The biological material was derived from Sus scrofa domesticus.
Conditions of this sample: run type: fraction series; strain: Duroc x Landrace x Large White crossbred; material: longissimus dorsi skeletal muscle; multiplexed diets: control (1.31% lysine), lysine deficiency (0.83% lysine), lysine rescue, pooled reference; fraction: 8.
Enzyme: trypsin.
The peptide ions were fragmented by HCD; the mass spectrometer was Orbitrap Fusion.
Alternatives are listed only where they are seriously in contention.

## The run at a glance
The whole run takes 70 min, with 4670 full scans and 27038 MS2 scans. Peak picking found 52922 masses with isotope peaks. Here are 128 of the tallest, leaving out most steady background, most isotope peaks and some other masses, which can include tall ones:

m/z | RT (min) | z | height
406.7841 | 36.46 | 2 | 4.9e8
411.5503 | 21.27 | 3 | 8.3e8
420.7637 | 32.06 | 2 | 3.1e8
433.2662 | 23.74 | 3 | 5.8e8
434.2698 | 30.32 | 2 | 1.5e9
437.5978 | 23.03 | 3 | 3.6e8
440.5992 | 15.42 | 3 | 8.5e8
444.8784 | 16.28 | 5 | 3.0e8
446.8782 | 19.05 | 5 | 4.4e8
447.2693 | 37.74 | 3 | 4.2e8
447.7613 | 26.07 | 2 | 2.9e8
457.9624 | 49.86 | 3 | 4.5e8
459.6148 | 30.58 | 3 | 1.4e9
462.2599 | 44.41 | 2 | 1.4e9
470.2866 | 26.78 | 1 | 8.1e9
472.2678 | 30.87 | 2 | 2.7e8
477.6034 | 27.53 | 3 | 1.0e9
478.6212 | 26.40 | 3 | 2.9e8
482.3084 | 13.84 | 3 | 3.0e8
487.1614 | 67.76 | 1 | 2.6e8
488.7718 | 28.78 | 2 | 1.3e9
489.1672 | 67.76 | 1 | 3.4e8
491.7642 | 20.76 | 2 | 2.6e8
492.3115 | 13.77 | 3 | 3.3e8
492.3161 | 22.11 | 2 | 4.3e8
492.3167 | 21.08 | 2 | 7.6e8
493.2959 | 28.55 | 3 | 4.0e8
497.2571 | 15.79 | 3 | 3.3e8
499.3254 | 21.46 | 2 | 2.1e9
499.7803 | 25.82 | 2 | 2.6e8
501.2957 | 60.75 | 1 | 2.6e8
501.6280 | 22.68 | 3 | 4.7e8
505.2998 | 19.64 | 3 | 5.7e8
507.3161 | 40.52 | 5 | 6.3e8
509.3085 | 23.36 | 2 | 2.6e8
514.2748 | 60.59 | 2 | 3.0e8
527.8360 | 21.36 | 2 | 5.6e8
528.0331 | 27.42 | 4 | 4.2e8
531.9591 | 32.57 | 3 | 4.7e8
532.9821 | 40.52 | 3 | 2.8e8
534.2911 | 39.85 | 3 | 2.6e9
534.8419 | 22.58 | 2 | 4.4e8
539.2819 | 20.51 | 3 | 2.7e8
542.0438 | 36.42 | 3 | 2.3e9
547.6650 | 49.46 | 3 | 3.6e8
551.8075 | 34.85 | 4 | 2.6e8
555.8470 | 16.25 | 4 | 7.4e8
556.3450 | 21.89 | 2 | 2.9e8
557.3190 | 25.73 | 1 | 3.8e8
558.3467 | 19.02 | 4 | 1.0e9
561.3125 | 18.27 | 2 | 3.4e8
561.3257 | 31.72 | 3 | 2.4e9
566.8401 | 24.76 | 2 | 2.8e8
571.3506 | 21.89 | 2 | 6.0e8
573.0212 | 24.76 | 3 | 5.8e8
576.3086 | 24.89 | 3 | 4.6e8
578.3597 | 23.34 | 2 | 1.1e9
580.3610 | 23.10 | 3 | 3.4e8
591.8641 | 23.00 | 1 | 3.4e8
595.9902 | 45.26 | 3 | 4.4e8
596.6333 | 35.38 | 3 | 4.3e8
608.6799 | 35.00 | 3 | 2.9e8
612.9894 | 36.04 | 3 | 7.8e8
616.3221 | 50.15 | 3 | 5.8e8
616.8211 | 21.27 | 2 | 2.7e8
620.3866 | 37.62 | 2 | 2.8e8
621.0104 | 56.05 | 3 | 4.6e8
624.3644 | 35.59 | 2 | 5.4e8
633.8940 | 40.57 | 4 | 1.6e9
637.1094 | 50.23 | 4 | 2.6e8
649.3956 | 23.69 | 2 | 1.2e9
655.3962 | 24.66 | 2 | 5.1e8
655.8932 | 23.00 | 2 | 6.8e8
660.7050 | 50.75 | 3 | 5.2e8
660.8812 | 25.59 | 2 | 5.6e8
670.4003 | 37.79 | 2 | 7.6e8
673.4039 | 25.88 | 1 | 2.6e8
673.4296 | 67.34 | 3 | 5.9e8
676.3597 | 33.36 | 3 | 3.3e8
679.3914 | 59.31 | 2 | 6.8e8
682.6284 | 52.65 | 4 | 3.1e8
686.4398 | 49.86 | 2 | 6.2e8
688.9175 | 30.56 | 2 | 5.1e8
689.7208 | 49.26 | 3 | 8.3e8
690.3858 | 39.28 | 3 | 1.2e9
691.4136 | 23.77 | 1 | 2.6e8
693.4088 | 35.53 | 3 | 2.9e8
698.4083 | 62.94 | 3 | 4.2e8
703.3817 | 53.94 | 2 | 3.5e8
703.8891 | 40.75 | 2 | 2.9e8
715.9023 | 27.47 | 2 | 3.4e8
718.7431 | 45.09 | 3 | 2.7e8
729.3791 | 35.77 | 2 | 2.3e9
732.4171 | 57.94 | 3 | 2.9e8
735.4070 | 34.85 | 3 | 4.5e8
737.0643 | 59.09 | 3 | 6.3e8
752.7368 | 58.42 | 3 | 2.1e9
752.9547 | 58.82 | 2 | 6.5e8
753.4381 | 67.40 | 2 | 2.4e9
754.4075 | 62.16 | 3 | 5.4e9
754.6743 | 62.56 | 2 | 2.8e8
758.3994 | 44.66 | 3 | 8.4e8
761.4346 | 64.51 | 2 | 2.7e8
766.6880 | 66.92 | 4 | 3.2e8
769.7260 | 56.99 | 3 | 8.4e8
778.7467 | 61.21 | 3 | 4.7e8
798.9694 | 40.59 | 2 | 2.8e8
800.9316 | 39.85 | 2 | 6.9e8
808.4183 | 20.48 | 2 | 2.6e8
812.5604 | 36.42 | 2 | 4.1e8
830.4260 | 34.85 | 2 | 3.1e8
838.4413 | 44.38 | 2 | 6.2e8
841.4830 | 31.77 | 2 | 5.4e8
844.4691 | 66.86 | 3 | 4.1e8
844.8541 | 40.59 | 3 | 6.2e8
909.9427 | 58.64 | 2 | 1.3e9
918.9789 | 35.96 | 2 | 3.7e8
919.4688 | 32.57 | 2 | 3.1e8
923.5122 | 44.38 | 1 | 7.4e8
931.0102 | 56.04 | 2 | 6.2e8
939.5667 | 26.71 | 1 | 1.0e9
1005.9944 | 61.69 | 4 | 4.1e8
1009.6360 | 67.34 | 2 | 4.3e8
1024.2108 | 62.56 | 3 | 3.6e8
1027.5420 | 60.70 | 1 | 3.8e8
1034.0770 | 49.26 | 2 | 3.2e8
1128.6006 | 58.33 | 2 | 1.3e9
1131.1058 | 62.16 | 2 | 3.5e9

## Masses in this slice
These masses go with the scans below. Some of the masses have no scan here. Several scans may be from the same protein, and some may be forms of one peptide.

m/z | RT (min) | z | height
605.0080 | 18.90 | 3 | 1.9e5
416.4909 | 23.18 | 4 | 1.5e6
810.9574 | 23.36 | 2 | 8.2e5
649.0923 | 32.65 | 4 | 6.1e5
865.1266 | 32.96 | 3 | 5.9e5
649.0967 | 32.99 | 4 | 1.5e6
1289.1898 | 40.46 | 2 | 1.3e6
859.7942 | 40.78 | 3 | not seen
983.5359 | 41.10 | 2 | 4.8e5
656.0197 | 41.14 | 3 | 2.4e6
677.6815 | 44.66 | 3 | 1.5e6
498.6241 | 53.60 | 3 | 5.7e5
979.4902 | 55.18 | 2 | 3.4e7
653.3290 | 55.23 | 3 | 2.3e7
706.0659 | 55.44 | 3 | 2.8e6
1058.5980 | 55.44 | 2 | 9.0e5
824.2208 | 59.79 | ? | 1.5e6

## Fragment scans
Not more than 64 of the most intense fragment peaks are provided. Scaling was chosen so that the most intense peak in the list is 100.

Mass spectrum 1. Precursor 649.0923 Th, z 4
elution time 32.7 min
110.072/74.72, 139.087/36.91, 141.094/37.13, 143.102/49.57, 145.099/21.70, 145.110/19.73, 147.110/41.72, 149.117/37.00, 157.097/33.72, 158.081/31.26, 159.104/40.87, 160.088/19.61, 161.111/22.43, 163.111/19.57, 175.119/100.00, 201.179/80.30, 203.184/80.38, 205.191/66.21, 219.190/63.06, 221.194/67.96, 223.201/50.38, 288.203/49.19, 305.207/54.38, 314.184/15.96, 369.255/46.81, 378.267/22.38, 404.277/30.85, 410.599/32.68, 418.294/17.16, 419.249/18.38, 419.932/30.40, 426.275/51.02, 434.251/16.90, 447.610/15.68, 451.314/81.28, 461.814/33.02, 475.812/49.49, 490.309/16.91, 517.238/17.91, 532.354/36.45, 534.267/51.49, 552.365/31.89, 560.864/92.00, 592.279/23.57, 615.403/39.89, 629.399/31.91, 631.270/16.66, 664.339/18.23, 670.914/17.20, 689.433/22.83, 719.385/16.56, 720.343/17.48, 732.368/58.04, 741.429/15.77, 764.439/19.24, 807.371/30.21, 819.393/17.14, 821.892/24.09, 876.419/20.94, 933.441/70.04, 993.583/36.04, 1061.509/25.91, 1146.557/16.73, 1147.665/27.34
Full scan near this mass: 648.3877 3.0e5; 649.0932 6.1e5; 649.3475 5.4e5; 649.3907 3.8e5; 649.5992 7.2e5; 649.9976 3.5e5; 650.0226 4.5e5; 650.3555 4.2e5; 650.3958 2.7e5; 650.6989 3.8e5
Proposed peptide: [iTRAQ8plex]-K[iTRAQ8plex]NVLGHM[Oxidation]QQGGSPTPFDR (confidence 99%)
From: ATP-dependent 6-phosphofructokinase (A0A480SJI7)
Marked peaks:
175.119	y1
534.267	y4
732.368	y6
819.393	y7
876.419	y8
933.441	y9
1061.509	y10
369.255	b1²⁺
426.275	b2²⁺
475.812	b3²⁺
532.354	b4²⁺
560.864	b5²⁺
629.399	b6²⁺
419.932	b6³⁺
517.238	y4-NH3
552.365	b5-NH3²⁺
110.072	Imm-H

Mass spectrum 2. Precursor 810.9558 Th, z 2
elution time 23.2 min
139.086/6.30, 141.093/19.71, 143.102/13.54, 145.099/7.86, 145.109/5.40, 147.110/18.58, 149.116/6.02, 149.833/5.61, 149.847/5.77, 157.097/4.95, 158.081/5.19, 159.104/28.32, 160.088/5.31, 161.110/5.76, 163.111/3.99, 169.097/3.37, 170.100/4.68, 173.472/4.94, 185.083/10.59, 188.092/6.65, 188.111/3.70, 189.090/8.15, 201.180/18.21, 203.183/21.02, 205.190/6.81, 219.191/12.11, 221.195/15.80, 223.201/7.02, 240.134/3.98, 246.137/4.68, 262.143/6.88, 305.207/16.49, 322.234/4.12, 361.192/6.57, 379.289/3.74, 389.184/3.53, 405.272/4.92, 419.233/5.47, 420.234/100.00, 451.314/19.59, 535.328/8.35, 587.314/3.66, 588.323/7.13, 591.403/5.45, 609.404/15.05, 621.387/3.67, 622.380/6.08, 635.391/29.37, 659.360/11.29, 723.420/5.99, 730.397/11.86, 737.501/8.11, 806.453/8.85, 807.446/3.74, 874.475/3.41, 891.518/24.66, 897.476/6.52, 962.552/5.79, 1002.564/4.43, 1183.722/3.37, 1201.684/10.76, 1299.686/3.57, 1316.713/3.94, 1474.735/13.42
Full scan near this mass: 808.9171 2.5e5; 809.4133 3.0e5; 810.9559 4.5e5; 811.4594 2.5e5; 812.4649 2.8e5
Proposed peptide: [iTRAQ8plex]-DPAAAPATGNK[iTRAQ8plex] (confidence 99%)
From: 2-oxoglutarate dehydrogenase complex component E1 (A0A480IZC4)
Marked peaks:
451.314	y1
622.380	y3
723.420	y4
891.518	y6
962.552	y7
1201.684	y10
420.234	b1
588.323	b3
659.360	b4
730.397	b5
874.475	y6-NH3
240.134	int. PAA

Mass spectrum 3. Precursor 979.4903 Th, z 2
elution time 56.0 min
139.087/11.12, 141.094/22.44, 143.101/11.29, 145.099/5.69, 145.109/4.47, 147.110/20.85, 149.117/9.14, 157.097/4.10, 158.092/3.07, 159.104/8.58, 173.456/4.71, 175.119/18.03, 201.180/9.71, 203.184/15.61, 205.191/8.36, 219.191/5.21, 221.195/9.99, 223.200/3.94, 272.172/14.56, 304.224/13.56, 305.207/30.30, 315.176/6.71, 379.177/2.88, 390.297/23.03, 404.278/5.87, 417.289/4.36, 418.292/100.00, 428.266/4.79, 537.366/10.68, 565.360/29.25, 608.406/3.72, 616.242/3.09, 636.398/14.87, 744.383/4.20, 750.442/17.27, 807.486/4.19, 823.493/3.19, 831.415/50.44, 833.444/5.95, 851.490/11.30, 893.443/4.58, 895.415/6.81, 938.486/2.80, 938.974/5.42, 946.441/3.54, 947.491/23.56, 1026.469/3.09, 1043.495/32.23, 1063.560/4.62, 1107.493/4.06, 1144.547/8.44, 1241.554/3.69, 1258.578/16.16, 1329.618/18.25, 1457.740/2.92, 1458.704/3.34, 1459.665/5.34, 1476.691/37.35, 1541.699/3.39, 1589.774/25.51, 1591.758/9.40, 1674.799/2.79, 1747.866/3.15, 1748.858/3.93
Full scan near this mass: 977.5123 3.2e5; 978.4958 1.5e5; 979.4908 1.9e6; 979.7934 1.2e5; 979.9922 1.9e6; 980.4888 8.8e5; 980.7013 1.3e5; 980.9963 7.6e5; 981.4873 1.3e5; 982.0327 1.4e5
Proposed peptide: [iTRAQ8plex]-IFANTPDSGC[Carbamidomethyl]VLGM[Oxidation]R (confidence 99%)
From: ATP-dependent 6-phosphofructokinase (A0A480SJI7)
Marked peaks:
175.119	y1
379.177	y3
895.415	y8
1107.493	y10
418.292	b1
565.360	b2
636.398	b3
750.442	b4
851.490	b5
1063.560	b7
158.092	y1-NH3
315.176	y3-CH4SO
744.383	y7-CH4SO
831.415	y8-CH4SO
946.441	y9-CH4SO
1043.495	y10-CH4SO
1258.578	y12-CH4SO
1329.618	y13-CH4SO
1476.691	y14-CH4SO
390.297	a1
537.366	a2
608.406	a3
823.493	a5
947.491	precursor-CH4SO²⁺

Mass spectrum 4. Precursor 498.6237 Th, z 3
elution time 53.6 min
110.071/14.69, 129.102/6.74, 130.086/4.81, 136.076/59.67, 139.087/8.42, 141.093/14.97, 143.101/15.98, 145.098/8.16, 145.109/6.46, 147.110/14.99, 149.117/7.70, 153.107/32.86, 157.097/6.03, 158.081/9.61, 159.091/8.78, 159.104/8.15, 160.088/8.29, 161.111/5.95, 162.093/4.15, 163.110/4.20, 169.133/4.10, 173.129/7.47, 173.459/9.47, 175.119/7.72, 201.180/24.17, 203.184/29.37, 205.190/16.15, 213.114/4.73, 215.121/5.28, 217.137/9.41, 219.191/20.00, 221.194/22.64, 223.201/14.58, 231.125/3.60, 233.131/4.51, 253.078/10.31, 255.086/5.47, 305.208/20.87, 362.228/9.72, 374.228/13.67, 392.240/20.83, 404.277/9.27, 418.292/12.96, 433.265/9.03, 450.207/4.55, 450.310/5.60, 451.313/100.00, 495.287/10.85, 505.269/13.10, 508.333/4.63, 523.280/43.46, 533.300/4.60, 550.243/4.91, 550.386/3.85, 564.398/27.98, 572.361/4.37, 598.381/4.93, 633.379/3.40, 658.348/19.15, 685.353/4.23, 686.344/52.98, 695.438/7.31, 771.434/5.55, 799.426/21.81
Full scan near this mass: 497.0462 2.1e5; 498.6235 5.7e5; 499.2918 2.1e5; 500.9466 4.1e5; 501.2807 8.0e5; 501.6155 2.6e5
Proposed peptide: [iTRAQ8plex]-SMYLMIK[iTRAQ8plex] (confidence 90%)
From: Dehydrogenase/reductase SDR family member 6 (BDH2, A0A8D1NLI5)
Marked peaks:
451.313	y1
564.398	y2
695.438	y3
392.240	b1
523.280	b2
686.344	b3
799.426	b4
505.269	b2-H2O
495.287	a2
658.348	a3
771.434	a4
136.076	Imm-Y
305.208	whole tag

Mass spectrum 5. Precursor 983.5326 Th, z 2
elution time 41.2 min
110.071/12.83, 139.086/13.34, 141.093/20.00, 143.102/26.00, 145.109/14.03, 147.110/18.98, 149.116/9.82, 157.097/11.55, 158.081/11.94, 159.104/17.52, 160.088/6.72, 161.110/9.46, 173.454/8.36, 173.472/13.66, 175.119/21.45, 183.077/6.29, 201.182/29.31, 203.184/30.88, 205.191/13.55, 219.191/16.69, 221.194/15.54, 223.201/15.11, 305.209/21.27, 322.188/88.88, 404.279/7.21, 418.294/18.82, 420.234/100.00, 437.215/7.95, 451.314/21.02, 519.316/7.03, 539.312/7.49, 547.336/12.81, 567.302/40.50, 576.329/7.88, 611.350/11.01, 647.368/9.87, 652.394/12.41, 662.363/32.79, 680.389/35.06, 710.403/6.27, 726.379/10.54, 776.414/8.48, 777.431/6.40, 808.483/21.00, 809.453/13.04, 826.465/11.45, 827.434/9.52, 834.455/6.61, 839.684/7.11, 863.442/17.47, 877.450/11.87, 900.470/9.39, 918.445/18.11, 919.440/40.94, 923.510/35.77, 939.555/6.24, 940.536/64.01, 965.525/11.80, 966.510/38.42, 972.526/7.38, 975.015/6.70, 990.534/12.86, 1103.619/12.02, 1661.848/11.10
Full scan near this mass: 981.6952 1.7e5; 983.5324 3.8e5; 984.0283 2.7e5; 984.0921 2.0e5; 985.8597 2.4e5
Proposed peptide: [iTRAQ8plex]-DVGAETLLHDC[Carbamidomethyl]K[iTRAQ8plex] (confidence 99%)
From: Cytosolic non-specific dipeptidase (CNDP2, F1SNL7)
Marked peaks:
451.314	y1
611.350	y2
726.379	y3
863.442	y4
420.234	b1
519.316	b2
576.329	b3
647.368	b4
776.414	b5
877.450	b6
990.534	b7
1103.619	b8
972.526	b7-H2O
975.015	precursor-NH3²⁺
110.071	Imm-H

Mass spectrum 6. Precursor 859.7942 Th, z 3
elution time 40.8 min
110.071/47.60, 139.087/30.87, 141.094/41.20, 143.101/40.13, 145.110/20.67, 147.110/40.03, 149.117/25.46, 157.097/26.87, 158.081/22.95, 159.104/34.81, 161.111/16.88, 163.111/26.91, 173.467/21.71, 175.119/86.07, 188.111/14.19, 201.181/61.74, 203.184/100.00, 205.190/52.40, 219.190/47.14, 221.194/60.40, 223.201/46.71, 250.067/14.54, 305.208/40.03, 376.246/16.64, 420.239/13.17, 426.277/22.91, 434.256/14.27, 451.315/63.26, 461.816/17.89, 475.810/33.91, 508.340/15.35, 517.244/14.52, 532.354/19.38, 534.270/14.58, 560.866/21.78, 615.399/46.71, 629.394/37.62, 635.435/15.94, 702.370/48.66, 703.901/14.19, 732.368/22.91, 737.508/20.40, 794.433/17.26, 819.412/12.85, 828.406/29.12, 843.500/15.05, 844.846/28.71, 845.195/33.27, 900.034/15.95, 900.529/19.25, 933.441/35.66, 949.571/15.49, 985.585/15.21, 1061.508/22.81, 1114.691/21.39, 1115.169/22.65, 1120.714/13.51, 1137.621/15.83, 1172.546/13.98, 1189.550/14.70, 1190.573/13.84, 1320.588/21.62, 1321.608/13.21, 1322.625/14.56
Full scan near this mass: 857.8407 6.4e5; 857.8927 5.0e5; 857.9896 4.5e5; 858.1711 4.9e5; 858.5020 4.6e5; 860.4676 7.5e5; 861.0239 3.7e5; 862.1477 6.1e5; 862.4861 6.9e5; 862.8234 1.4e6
Compared with scan 1, this peptide measures about 15.98 Da lighter. Shared peaks include scan 1's b5²⁺, b6²⁺, y1, y4, y6, y7, y9 and y10.
Proposed peptide: [iTRAQ8plex]-K[iTRAQ8plex]NVLGHMQQGGSPTPFDR (confidence 99%)
From: ATP-dependent 6-phosphofructokinase (A0A480SJI7)
Marked peaks:
175.119	y1
534.270	y4
732.368	y6
819.412	y7
933.441	y9
1061.508	y10
1189.550	y11
1320.588	y12
737.508	b1
426.277	b2²⁺
475.810	b3²⁺
532.354	b4²⁺
1120.714	b5
560.866	b5²⁺
629.394	b6²⁺
517.244	y4-NH3
1172.546	y11-NH3
110.071	Imm-H

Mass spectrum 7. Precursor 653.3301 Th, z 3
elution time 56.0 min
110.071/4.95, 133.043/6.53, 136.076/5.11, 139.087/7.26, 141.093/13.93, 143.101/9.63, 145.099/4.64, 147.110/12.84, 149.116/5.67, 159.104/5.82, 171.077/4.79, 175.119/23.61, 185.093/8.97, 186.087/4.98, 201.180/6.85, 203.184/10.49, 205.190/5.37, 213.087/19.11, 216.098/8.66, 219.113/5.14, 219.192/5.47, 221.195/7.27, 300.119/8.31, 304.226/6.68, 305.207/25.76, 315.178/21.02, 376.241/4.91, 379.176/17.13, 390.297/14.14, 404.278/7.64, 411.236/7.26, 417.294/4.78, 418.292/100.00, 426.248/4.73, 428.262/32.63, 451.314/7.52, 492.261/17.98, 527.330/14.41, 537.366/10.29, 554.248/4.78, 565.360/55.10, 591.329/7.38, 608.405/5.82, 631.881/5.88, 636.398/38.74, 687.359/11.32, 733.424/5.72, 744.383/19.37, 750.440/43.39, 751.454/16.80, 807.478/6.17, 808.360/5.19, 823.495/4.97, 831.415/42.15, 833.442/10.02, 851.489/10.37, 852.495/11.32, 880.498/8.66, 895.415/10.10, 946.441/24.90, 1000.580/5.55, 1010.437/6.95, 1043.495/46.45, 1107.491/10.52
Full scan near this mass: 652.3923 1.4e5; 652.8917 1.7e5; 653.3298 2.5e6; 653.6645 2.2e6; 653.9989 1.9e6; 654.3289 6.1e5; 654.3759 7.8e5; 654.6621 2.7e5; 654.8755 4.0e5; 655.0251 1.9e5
Same neutral mass as scan 3, in a different charge state and at about the same time. The peaks in common include scan 3's b2, b3, b4, b5, y1, y3, y8 and y10.
Proposed peptide: [iTRAQ8plex]-IFANTPDSGC[Carbamidomethyl]VLGM[Oxidation]R (confidence 99%)
From: ATP-dependent 6-phosphofructokinase (A0A480SJI7)
Marked peaks:
175.119	y1
379.176	y3
492.261	y4
591.329	y5
895.415	y8
1010.437	y9
1107.491	y10
554.248	y10²⁺
418.292	b1
565.360	b2
636.398	b3
750.440	b4
851.489	b5
315.178	y3-CH4SO
428.262	y4-CH4SO
527.330	y5-CH4SO
687.359	y6-CH4SO
744.383	y7-CH4SO
831.415	y8-CH4SO
946.441	y9-CH4SO
1043.495	y10-CH4SO
733.424	b4-NH3
390.297	a1
537.366	a2
608.405	a3
823.495	a5
185.093	int. PD-CO
186.087	int. AN
213.087	int. PD
216.098	int. NT
219.113	int. FA
300.119	int. PDS
133.043	Imm-C(cam)
852.495	b5 iso1

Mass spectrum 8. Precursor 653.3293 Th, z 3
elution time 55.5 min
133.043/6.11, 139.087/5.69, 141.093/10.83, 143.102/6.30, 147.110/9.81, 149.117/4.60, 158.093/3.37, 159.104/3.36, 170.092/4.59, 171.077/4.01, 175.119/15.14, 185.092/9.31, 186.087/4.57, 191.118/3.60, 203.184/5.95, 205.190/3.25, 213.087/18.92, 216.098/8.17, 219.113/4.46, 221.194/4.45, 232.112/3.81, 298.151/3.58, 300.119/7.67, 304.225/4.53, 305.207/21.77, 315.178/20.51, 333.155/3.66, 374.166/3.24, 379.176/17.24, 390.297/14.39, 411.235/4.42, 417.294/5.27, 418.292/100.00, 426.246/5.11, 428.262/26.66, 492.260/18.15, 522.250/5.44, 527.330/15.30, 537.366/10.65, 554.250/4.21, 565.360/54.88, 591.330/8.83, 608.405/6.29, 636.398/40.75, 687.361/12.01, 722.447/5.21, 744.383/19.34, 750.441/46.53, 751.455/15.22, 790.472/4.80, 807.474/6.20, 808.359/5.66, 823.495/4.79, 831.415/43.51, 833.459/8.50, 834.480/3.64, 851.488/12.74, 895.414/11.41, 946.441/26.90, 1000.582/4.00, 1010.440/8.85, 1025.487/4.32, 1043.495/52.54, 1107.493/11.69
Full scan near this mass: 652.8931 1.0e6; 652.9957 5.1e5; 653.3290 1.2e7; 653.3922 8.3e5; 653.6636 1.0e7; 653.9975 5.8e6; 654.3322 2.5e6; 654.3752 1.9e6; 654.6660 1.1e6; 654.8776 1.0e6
The same neutral mass as scan 3, at another charge and at about the same time. Shared peaks include scan 3's b2, b3, b4, b5, y1, y3, y8 and y10.
Proposed peptide: [iTRAQ8plex]-IFANTPDSGC[Carbamidomethyl]VLGM[Oxidation]R (confidence 99%)
From: ATP-dependent 6-phosphofructokinase (A0A480SJI7)
Marked peaks:
175.119	y1
379.176	y3
492.260	y4
591.330	y5
895.414	y8
1010.440	y9
1107.493	y10
554.250	y10²⁺
565.360	b2
636.398	b3
750.441	b4
851.488	b5
158.093	y1-NH3
315.178	y3-CH4SO
428.262	y4-CH4SO
527.330	y5-CH4SO
687.361	y6-CH4SO
744.383	y7-CH4SO
831.415	y8-CH4SO
946.441	y9-CH4SO
1043.495	y10-CH4SO
522.250	y10-CH4SO²⁺
537.366	a2
608.405	a3
722.447	a4
823.495	a5
185.092	int. PD-CO
186.087	int. AN
191.118	int. FA-CO
213.087	int. PD
216.098	int. NT
219.113	int. FA
300.119	int. PDS
333.155	int. FAN
133.043	Imm-C(cam)

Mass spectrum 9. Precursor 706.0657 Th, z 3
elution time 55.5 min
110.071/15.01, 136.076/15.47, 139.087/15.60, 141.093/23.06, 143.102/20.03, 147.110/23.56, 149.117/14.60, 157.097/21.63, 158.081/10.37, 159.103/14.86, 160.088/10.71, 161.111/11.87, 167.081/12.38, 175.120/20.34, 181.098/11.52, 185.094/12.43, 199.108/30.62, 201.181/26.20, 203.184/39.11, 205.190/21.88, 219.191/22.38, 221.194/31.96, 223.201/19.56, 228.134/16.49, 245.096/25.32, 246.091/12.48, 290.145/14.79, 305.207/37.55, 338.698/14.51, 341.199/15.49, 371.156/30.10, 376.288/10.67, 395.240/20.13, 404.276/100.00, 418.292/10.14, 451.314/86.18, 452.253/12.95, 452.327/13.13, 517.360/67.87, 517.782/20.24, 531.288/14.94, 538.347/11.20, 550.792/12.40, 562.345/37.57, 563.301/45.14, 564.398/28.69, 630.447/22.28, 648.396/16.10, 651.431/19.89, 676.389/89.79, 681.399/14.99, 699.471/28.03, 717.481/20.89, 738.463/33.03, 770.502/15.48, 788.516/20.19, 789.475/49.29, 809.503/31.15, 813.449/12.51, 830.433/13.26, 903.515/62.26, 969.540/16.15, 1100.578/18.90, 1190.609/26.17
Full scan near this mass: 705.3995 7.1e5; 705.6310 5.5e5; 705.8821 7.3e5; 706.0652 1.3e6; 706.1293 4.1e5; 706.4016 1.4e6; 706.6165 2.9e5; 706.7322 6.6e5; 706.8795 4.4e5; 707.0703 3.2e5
Proposed peptide: [iTRAQ8plex]-SGNIINMSSVASSIK[iTRAQ8plex] (confidence 99%)
From: Dehydrogenase/reductase SDR family member 6 (BDH2, A0A8D1NLI5)
Marked peaks:
451.314	y1
564.398	y2
651.431	y3
738.463	y4
809.503	y5
563.301	b3
676.389	b4
789.475	b5
903.515	b6
1190.609	b9-H2O
648.396	a4

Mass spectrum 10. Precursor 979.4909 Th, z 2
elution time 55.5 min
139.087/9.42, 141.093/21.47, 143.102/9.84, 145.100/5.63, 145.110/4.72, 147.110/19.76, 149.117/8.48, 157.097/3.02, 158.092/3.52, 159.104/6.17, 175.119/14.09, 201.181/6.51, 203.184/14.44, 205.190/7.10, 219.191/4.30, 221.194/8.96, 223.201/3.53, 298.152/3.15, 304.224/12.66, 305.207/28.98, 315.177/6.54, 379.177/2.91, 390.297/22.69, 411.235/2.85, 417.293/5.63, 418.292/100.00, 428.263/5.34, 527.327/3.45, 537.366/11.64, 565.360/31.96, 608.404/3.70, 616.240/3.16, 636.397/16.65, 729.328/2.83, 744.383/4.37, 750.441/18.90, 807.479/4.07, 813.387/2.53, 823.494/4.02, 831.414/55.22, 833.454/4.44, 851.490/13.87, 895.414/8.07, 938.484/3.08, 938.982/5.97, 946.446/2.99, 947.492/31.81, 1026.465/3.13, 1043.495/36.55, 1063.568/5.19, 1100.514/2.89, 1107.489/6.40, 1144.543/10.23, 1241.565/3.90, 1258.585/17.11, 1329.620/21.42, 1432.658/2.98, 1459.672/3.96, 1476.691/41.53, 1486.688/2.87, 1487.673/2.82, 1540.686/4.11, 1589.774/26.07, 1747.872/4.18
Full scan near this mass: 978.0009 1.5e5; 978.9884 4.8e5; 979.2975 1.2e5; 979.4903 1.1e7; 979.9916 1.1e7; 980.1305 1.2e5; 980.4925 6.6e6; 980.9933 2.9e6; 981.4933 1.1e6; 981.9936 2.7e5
The same neutral mass as scan 8, at another charge and at about the same time. Recurring here: that scan's b2, b3, b4, b5, y1, y3, y8 and y10.
Proposed peptide: [iTRAQ8plex]-IFANTPDSGC[Carbamidomethyl]VLGM[Oxidation]R (confidence 99%)
From: ATP-dependent 6-phosphofructokinase (A0A480SJI7)
Marked peaks:
175.119	y1
379.177	y3
895.414	y8
1107.489	y10
1540.686	y14
418.292	b1
565.360	b2
636.397	b3
750.441	b4
851.490	b5
1063.568	b7
158.092	y1-NH3
315.177	y3-CH4SO
428.263	y4-CH4SO
527.327	y5-CH4SO
744.383	y7-CH4SO
831.414	y8-CH4SO
1043.495	y10-CH4SO
1144.543	y11-CH4SO
1258.585	y12-CH4SO
1329.620	y13-CH4SO
1476.691	y14-CH4SO
390.297	a1
537.366	a2
608.404	a3
823.494	a5
947.492	precursor-CH4SO²⁺
616.240	int. PDSGC[Carbamidomethyl]V

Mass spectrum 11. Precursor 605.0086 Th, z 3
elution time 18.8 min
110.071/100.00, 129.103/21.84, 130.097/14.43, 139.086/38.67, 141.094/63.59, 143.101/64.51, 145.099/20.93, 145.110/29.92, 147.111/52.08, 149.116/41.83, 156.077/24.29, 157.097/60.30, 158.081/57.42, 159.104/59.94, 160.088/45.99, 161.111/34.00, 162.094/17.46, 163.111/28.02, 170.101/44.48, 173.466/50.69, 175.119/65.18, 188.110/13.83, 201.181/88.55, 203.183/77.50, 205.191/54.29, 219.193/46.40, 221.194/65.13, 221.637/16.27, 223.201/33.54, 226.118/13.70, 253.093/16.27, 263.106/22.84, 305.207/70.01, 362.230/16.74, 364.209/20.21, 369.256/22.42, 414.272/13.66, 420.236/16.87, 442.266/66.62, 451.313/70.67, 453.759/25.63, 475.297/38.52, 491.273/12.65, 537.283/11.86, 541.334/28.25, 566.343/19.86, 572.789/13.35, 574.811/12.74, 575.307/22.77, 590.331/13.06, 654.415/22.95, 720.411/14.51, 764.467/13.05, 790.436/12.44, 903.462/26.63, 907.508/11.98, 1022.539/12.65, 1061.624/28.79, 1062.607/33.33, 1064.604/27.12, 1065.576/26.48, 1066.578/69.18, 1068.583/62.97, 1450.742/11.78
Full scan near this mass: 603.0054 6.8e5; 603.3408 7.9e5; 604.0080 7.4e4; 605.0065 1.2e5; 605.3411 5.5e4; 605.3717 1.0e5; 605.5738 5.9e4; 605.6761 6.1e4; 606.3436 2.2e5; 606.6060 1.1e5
Proposed peptide: [iTRAQ8plex]-HVLHDQNVDK[iTRAQ8plex] (confidence 99%)
From: 2-oxoglutarate dehydrogenase complex component E1 (A0A480IZC4)
Marked peaks:
451.313	y1
566.343	y2
907.508	y5
1022.539	y6
442.266	b1
221.637	b1²⁺
541.334	b2
654.415	b3
453.759	b5²⁺
574.811	b7²⁺
414.272	a1
110.071	Imm-H
305.207	whole tag

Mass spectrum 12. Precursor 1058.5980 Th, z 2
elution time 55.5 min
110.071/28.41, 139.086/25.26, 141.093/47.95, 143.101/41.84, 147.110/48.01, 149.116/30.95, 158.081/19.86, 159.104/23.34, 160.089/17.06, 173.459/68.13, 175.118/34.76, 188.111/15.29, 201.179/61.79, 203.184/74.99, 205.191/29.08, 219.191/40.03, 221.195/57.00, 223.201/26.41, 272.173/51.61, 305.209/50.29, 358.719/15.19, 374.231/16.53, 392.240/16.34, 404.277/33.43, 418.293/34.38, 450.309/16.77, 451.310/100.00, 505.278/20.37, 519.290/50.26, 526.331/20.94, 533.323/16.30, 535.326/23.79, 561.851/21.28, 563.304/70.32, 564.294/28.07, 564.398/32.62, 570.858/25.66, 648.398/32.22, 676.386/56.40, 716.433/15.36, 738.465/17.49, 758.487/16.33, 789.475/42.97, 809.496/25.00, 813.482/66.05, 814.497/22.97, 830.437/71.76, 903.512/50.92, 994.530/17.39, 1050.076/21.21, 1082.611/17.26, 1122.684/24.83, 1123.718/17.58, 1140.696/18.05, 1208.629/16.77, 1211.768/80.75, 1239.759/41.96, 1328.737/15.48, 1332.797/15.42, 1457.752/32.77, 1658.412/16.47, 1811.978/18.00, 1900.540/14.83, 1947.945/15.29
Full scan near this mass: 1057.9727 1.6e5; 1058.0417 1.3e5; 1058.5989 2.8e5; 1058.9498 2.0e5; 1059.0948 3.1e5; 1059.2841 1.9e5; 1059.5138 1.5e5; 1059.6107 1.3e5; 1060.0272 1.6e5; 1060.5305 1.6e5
The same neutral mass as scan 9, at another charge and at about the same time. Shared peaks include scan 9's b3, b4, b5, b6, y1, y2, y4 and y5.
Proposed peptide: [iTRAQ8plex]-SGNIINMSSVASSIK[iTRAQ8plex] (confidence 99%)
From: Dehydrogenase/reductase SDR family member 6 (BDH2, A0A8D1NLI5)
Marked peaks:
451.310	y1
564.398	y2
738.465	y4
809.496	y5
392.240	b1
563.304	b3
676.386	b4
789.475	b5
903.512	b6
1050.076	precursor-NH3²⁺
305.209	whole tag

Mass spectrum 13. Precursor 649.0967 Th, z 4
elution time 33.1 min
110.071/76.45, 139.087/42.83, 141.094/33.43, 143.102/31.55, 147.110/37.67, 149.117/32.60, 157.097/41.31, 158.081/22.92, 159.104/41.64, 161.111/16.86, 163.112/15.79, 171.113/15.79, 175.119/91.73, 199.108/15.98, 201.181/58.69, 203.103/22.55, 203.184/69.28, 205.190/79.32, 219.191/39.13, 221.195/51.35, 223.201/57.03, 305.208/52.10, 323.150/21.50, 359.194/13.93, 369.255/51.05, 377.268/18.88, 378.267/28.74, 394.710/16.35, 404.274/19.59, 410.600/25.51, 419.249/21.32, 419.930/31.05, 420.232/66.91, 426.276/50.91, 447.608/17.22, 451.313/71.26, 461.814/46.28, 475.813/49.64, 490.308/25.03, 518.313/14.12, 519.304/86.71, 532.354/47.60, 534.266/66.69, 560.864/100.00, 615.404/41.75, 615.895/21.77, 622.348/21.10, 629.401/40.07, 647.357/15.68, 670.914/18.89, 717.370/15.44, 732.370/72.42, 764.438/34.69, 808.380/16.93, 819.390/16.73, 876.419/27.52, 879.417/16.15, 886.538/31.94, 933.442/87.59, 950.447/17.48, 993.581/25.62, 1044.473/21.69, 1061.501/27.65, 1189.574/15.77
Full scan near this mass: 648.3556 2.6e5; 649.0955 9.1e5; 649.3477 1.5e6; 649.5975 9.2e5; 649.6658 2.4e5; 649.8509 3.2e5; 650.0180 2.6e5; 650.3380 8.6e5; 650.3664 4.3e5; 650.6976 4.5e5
Same precursor as scan 1 and at about the same time. Shared peaks include scan 1's b6³⁺, y1, y4, y6, y7, y8, y9 and y10.
Proposed peptide: [iTRAQ8plex]-K[iTRAQ8plex]NVLGHM[Oxidation]QQGGSPTPFDR (confidence 99%)
From: ATP-dependent 6-phosphofructokinase (A0A480SJI7)
Marked peaks:
175.119	y1
534.266	y4
732.370	y6
819.390	y7
876.419	y8
933.442	y9
1061.501	y10
1189.574	y11
369.255	b1²⁺
426.276	b2²⁺
475.813	b3²⁺
532.354	b4²⁺
560.864	b5²⁺
629.401	b6²⁺
419.930	b6³⁺
1044.473	y10-NH3
110.071	Imm-H

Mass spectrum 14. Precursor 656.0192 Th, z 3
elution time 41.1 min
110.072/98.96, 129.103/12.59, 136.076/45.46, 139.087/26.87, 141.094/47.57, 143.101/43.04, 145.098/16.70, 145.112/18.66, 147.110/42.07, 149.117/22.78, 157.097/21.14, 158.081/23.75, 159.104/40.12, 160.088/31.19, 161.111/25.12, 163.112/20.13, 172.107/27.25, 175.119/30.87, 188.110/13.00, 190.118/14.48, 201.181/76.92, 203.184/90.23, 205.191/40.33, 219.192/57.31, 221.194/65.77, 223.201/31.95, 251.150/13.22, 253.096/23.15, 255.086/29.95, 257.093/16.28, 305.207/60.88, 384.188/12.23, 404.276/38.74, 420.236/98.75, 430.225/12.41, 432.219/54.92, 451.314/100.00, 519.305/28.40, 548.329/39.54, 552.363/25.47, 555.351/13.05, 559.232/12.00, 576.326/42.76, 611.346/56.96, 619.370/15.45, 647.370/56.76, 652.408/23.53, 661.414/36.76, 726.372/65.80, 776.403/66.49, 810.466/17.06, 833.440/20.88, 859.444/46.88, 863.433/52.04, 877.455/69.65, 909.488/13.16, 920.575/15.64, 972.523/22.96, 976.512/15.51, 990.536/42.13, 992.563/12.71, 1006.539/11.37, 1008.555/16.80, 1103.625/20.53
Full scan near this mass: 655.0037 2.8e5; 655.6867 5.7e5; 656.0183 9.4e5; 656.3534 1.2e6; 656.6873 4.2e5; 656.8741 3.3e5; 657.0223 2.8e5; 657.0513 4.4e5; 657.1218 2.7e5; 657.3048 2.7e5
The same neutral mass as scan 5, at another charge and at about the same time. Shared peaks include that scan's b5, b6, b7, b8, y1, y2, y3 and y4.
Proposed peptide: [iTRAQ8plex]-DVGAETLLHDC[Carbamidomethyl]K[iTRAQ8plex] (confidence 99%)
From: Cytosolic non-specific dipeptidase (CNDP2, F1SNL7)
Marked peaks:
451.314	y1
611.346	y2
726.372	y3
863.433	y4
432.219	y4²⁺
976.512	y5
420.236	b1
519.305	b2
576.326	b3
647.370	b4
776.403	b5
877.455	b6
990.536	b7
1103.625	b8
859.444	b6-H2O
972.523	b7-H2O
548.329	a3
619.370	a4
129.103	int. VG-CO
157.097	int. VG
251.150	int. LH
110.072	Imm-H

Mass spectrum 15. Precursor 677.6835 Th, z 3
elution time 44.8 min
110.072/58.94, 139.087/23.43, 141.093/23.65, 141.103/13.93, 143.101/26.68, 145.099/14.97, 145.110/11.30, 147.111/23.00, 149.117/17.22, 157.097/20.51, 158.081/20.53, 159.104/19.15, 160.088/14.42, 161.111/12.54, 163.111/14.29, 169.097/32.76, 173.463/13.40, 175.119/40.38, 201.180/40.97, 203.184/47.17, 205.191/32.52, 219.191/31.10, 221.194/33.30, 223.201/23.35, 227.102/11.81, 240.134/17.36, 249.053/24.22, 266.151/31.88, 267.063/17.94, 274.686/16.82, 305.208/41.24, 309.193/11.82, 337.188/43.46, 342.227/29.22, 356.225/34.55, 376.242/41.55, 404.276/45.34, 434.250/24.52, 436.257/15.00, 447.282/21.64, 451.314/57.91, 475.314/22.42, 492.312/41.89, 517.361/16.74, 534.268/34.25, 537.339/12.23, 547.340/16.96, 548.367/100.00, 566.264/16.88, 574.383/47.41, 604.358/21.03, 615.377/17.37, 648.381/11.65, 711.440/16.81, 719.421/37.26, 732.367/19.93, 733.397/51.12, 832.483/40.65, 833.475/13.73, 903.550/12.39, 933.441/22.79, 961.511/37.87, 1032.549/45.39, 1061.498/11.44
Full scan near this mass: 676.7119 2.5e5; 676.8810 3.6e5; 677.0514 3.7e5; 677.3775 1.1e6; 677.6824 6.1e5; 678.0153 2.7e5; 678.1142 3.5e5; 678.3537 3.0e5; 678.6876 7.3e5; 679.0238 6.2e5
Compared with scan 6, this peptide measures about 546.33 Da lighter. The peaks in common include scan 6's y1, y4, y6, y9 and y10. Shifted by that mass, divided by the ion's charge: that scan's b5 to 574.383 (b3 here), b6²⁺ to 356.225 (b4²⁺ here).
Proposed peptide: [iTRAQ8plex]-VLGHMQQGGSPTPFDR (confidence 99%)
From: ATP-dependent 6-phosphofructokinase (A0A480SJI7)
Marked peaks:
175.119	y1
534.268	y4
732.367	y6
933.441	y9
1061.498	y10
404.276	b1
517.361	b2
574.383	b3
711.440	b4
356.225	b4²⁺
110.072	Imm-H

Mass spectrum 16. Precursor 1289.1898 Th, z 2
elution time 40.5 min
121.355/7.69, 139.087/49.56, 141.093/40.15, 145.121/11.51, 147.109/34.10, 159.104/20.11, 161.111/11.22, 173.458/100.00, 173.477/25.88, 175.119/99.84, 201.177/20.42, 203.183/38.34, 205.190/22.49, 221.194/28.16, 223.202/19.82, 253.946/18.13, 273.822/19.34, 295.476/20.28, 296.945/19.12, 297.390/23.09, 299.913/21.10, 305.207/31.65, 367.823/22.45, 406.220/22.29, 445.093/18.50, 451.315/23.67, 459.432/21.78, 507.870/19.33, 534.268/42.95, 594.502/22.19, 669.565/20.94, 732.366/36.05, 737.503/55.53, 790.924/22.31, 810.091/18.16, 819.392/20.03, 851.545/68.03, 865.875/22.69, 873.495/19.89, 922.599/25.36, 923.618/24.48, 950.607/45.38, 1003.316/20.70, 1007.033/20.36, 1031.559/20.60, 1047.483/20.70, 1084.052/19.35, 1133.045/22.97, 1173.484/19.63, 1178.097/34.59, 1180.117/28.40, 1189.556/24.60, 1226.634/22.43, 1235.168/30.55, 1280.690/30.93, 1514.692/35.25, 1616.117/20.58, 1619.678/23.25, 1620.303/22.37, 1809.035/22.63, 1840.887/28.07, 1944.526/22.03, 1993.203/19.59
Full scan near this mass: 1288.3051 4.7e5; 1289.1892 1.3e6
Same neutral mass as scan 6, in a different charge state and at about the same time. The peaks in common include that scan's b1, y1, y4, y6 and y11.
Proposed peptide: [iTRAQ8plex]-K[iTRAQ8plex]NVLGHMQQGGSPTPFDR (confidence 99%)
From: ATP-dependent 6-phosphofructokinase (A0A480SJI7)
Marked peaks:
175.119	y1
534.268	y4
732.366	y6
819.392	y7
1189.556	y11
1514.692	y14
1840.887	y17
737.503	b1
851.545	b2
950.607	b3
1280.690	precursor-NH3²⁺

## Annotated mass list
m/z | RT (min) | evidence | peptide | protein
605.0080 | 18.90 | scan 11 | [iTRAQ8plex]-HVLHDQNVDK[iTRAQ8plex] | 2-oxoglutarate dehydrogenase complex component E1 (A0A480IZC4)
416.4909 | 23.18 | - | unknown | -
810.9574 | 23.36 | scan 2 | [iTRAQ8plex]-DPAAAPATGNK[iTRAQ8plex] | 2-oxoglutarate dehydrogenase complex component E1 (A0A480IZC4)
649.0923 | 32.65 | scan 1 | [iTRAQ8plex]-K[iTRAQ8plex]NVLGHM[Oxidation]QQGGSPTPFDR | ATP-dependent 6-phosphofructokinase (A0A480SJI7)
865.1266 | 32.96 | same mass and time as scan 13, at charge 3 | [iTRAQ8plex]-K[iTRAQ8plex]NVLGHM[Oxidation]QQGGSPTPFDR | ATP-dependent 6-phosphofructokinase (A0A480SJI7)
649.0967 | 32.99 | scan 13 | [iTRAQ8plex]-K[iTRAQ8plex]NVLGHM[Oxidation]QQGGSPTPFDR | ATP-dependent 6-phosphofructokinase (A0A480SJI7)
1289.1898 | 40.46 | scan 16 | [iTRAQ8plex]-K[iTRAQ8plex]NVLGHMQQGGSPTPFDR | ATP-dependent 6-phosphofructokinase (A0A480SJI7)
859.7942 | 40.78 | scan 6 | [iTRAQ8plex]-K[iTRAQ8plex]NVLGHMQQGGSPTPFDR | ATP-dependent 6-phosphofructokinase (A0A480SJI7)
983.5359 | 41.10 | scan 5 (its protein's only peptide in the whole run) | [iTRAQ8plex]-DVGAETLLHDC[Carbamidomethyl]K[iTRAQ8plex] | CNDP2 (rests on one peptide)
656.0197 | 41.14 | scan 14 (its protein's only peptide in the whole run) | [iTRAQ8plex]-DVGAETLLHDC[Carbamidomethyl]K[iTRAQ8plex] | CNDP2 (rests on one peptide)
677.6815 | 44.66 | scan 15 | [iTRAQ8plex]-VLGHMQQGGSPTPFDR | ATP-dependent 6-phosphofructokinase (A0A480SJI7)
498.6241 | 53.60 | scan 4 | [iTRAQ8plex]-SMYLMIK[iTRAQ8plex] | BDH2
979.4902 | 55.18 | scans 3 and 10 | [iTRAQ8plex]-IFANTPDSGC[Carbamidomethyl]VLGM[Oxidation]R | ATP-dependent 6-phosphofructokinase (A0A480SJI7)
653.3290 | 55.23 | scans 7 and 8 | [iTRAQ8plex]-IFANTPDSGC[Carbamidomethyl]VLGM[Oxidation]R | ATP-dependent 6-phosphofructokinase (A0A480SJI7)
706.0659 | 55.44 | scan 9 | [iTRAQ8plex]-SGNIINMSSVASSIK[iTRAQ8plex] | BDH2
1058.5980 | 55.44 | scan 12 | [iTRAQ8plex]-SGNIINMSSVASSIK[iTRAQ8plex] | BDH2
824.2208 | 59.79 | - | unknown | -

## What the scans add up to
- Scans 1, 3, 6, 7, 8, 10, 13, 15 and 16: 3 peptides of ATP-dependent 6-phosphofructokinase (A0A480SJI7). These scans cover residues 683-700 and 727-741 of its 807 residues.
- Scans 2 and 11: 2 peptides of 2-oxoglutarate dehydrogenase complex component E1 (A0A480IZC4). These scans cover residues 703-712 and 1004-1014 of its 1038 residues.
- Scans 4, 9 and 12: 2 peptides of Dehydrogenase/reductase SDR family member 6 (BDH2, A0A8D1NLI5). These scans cover residues 108-114 and 125-139 of its 245 residues.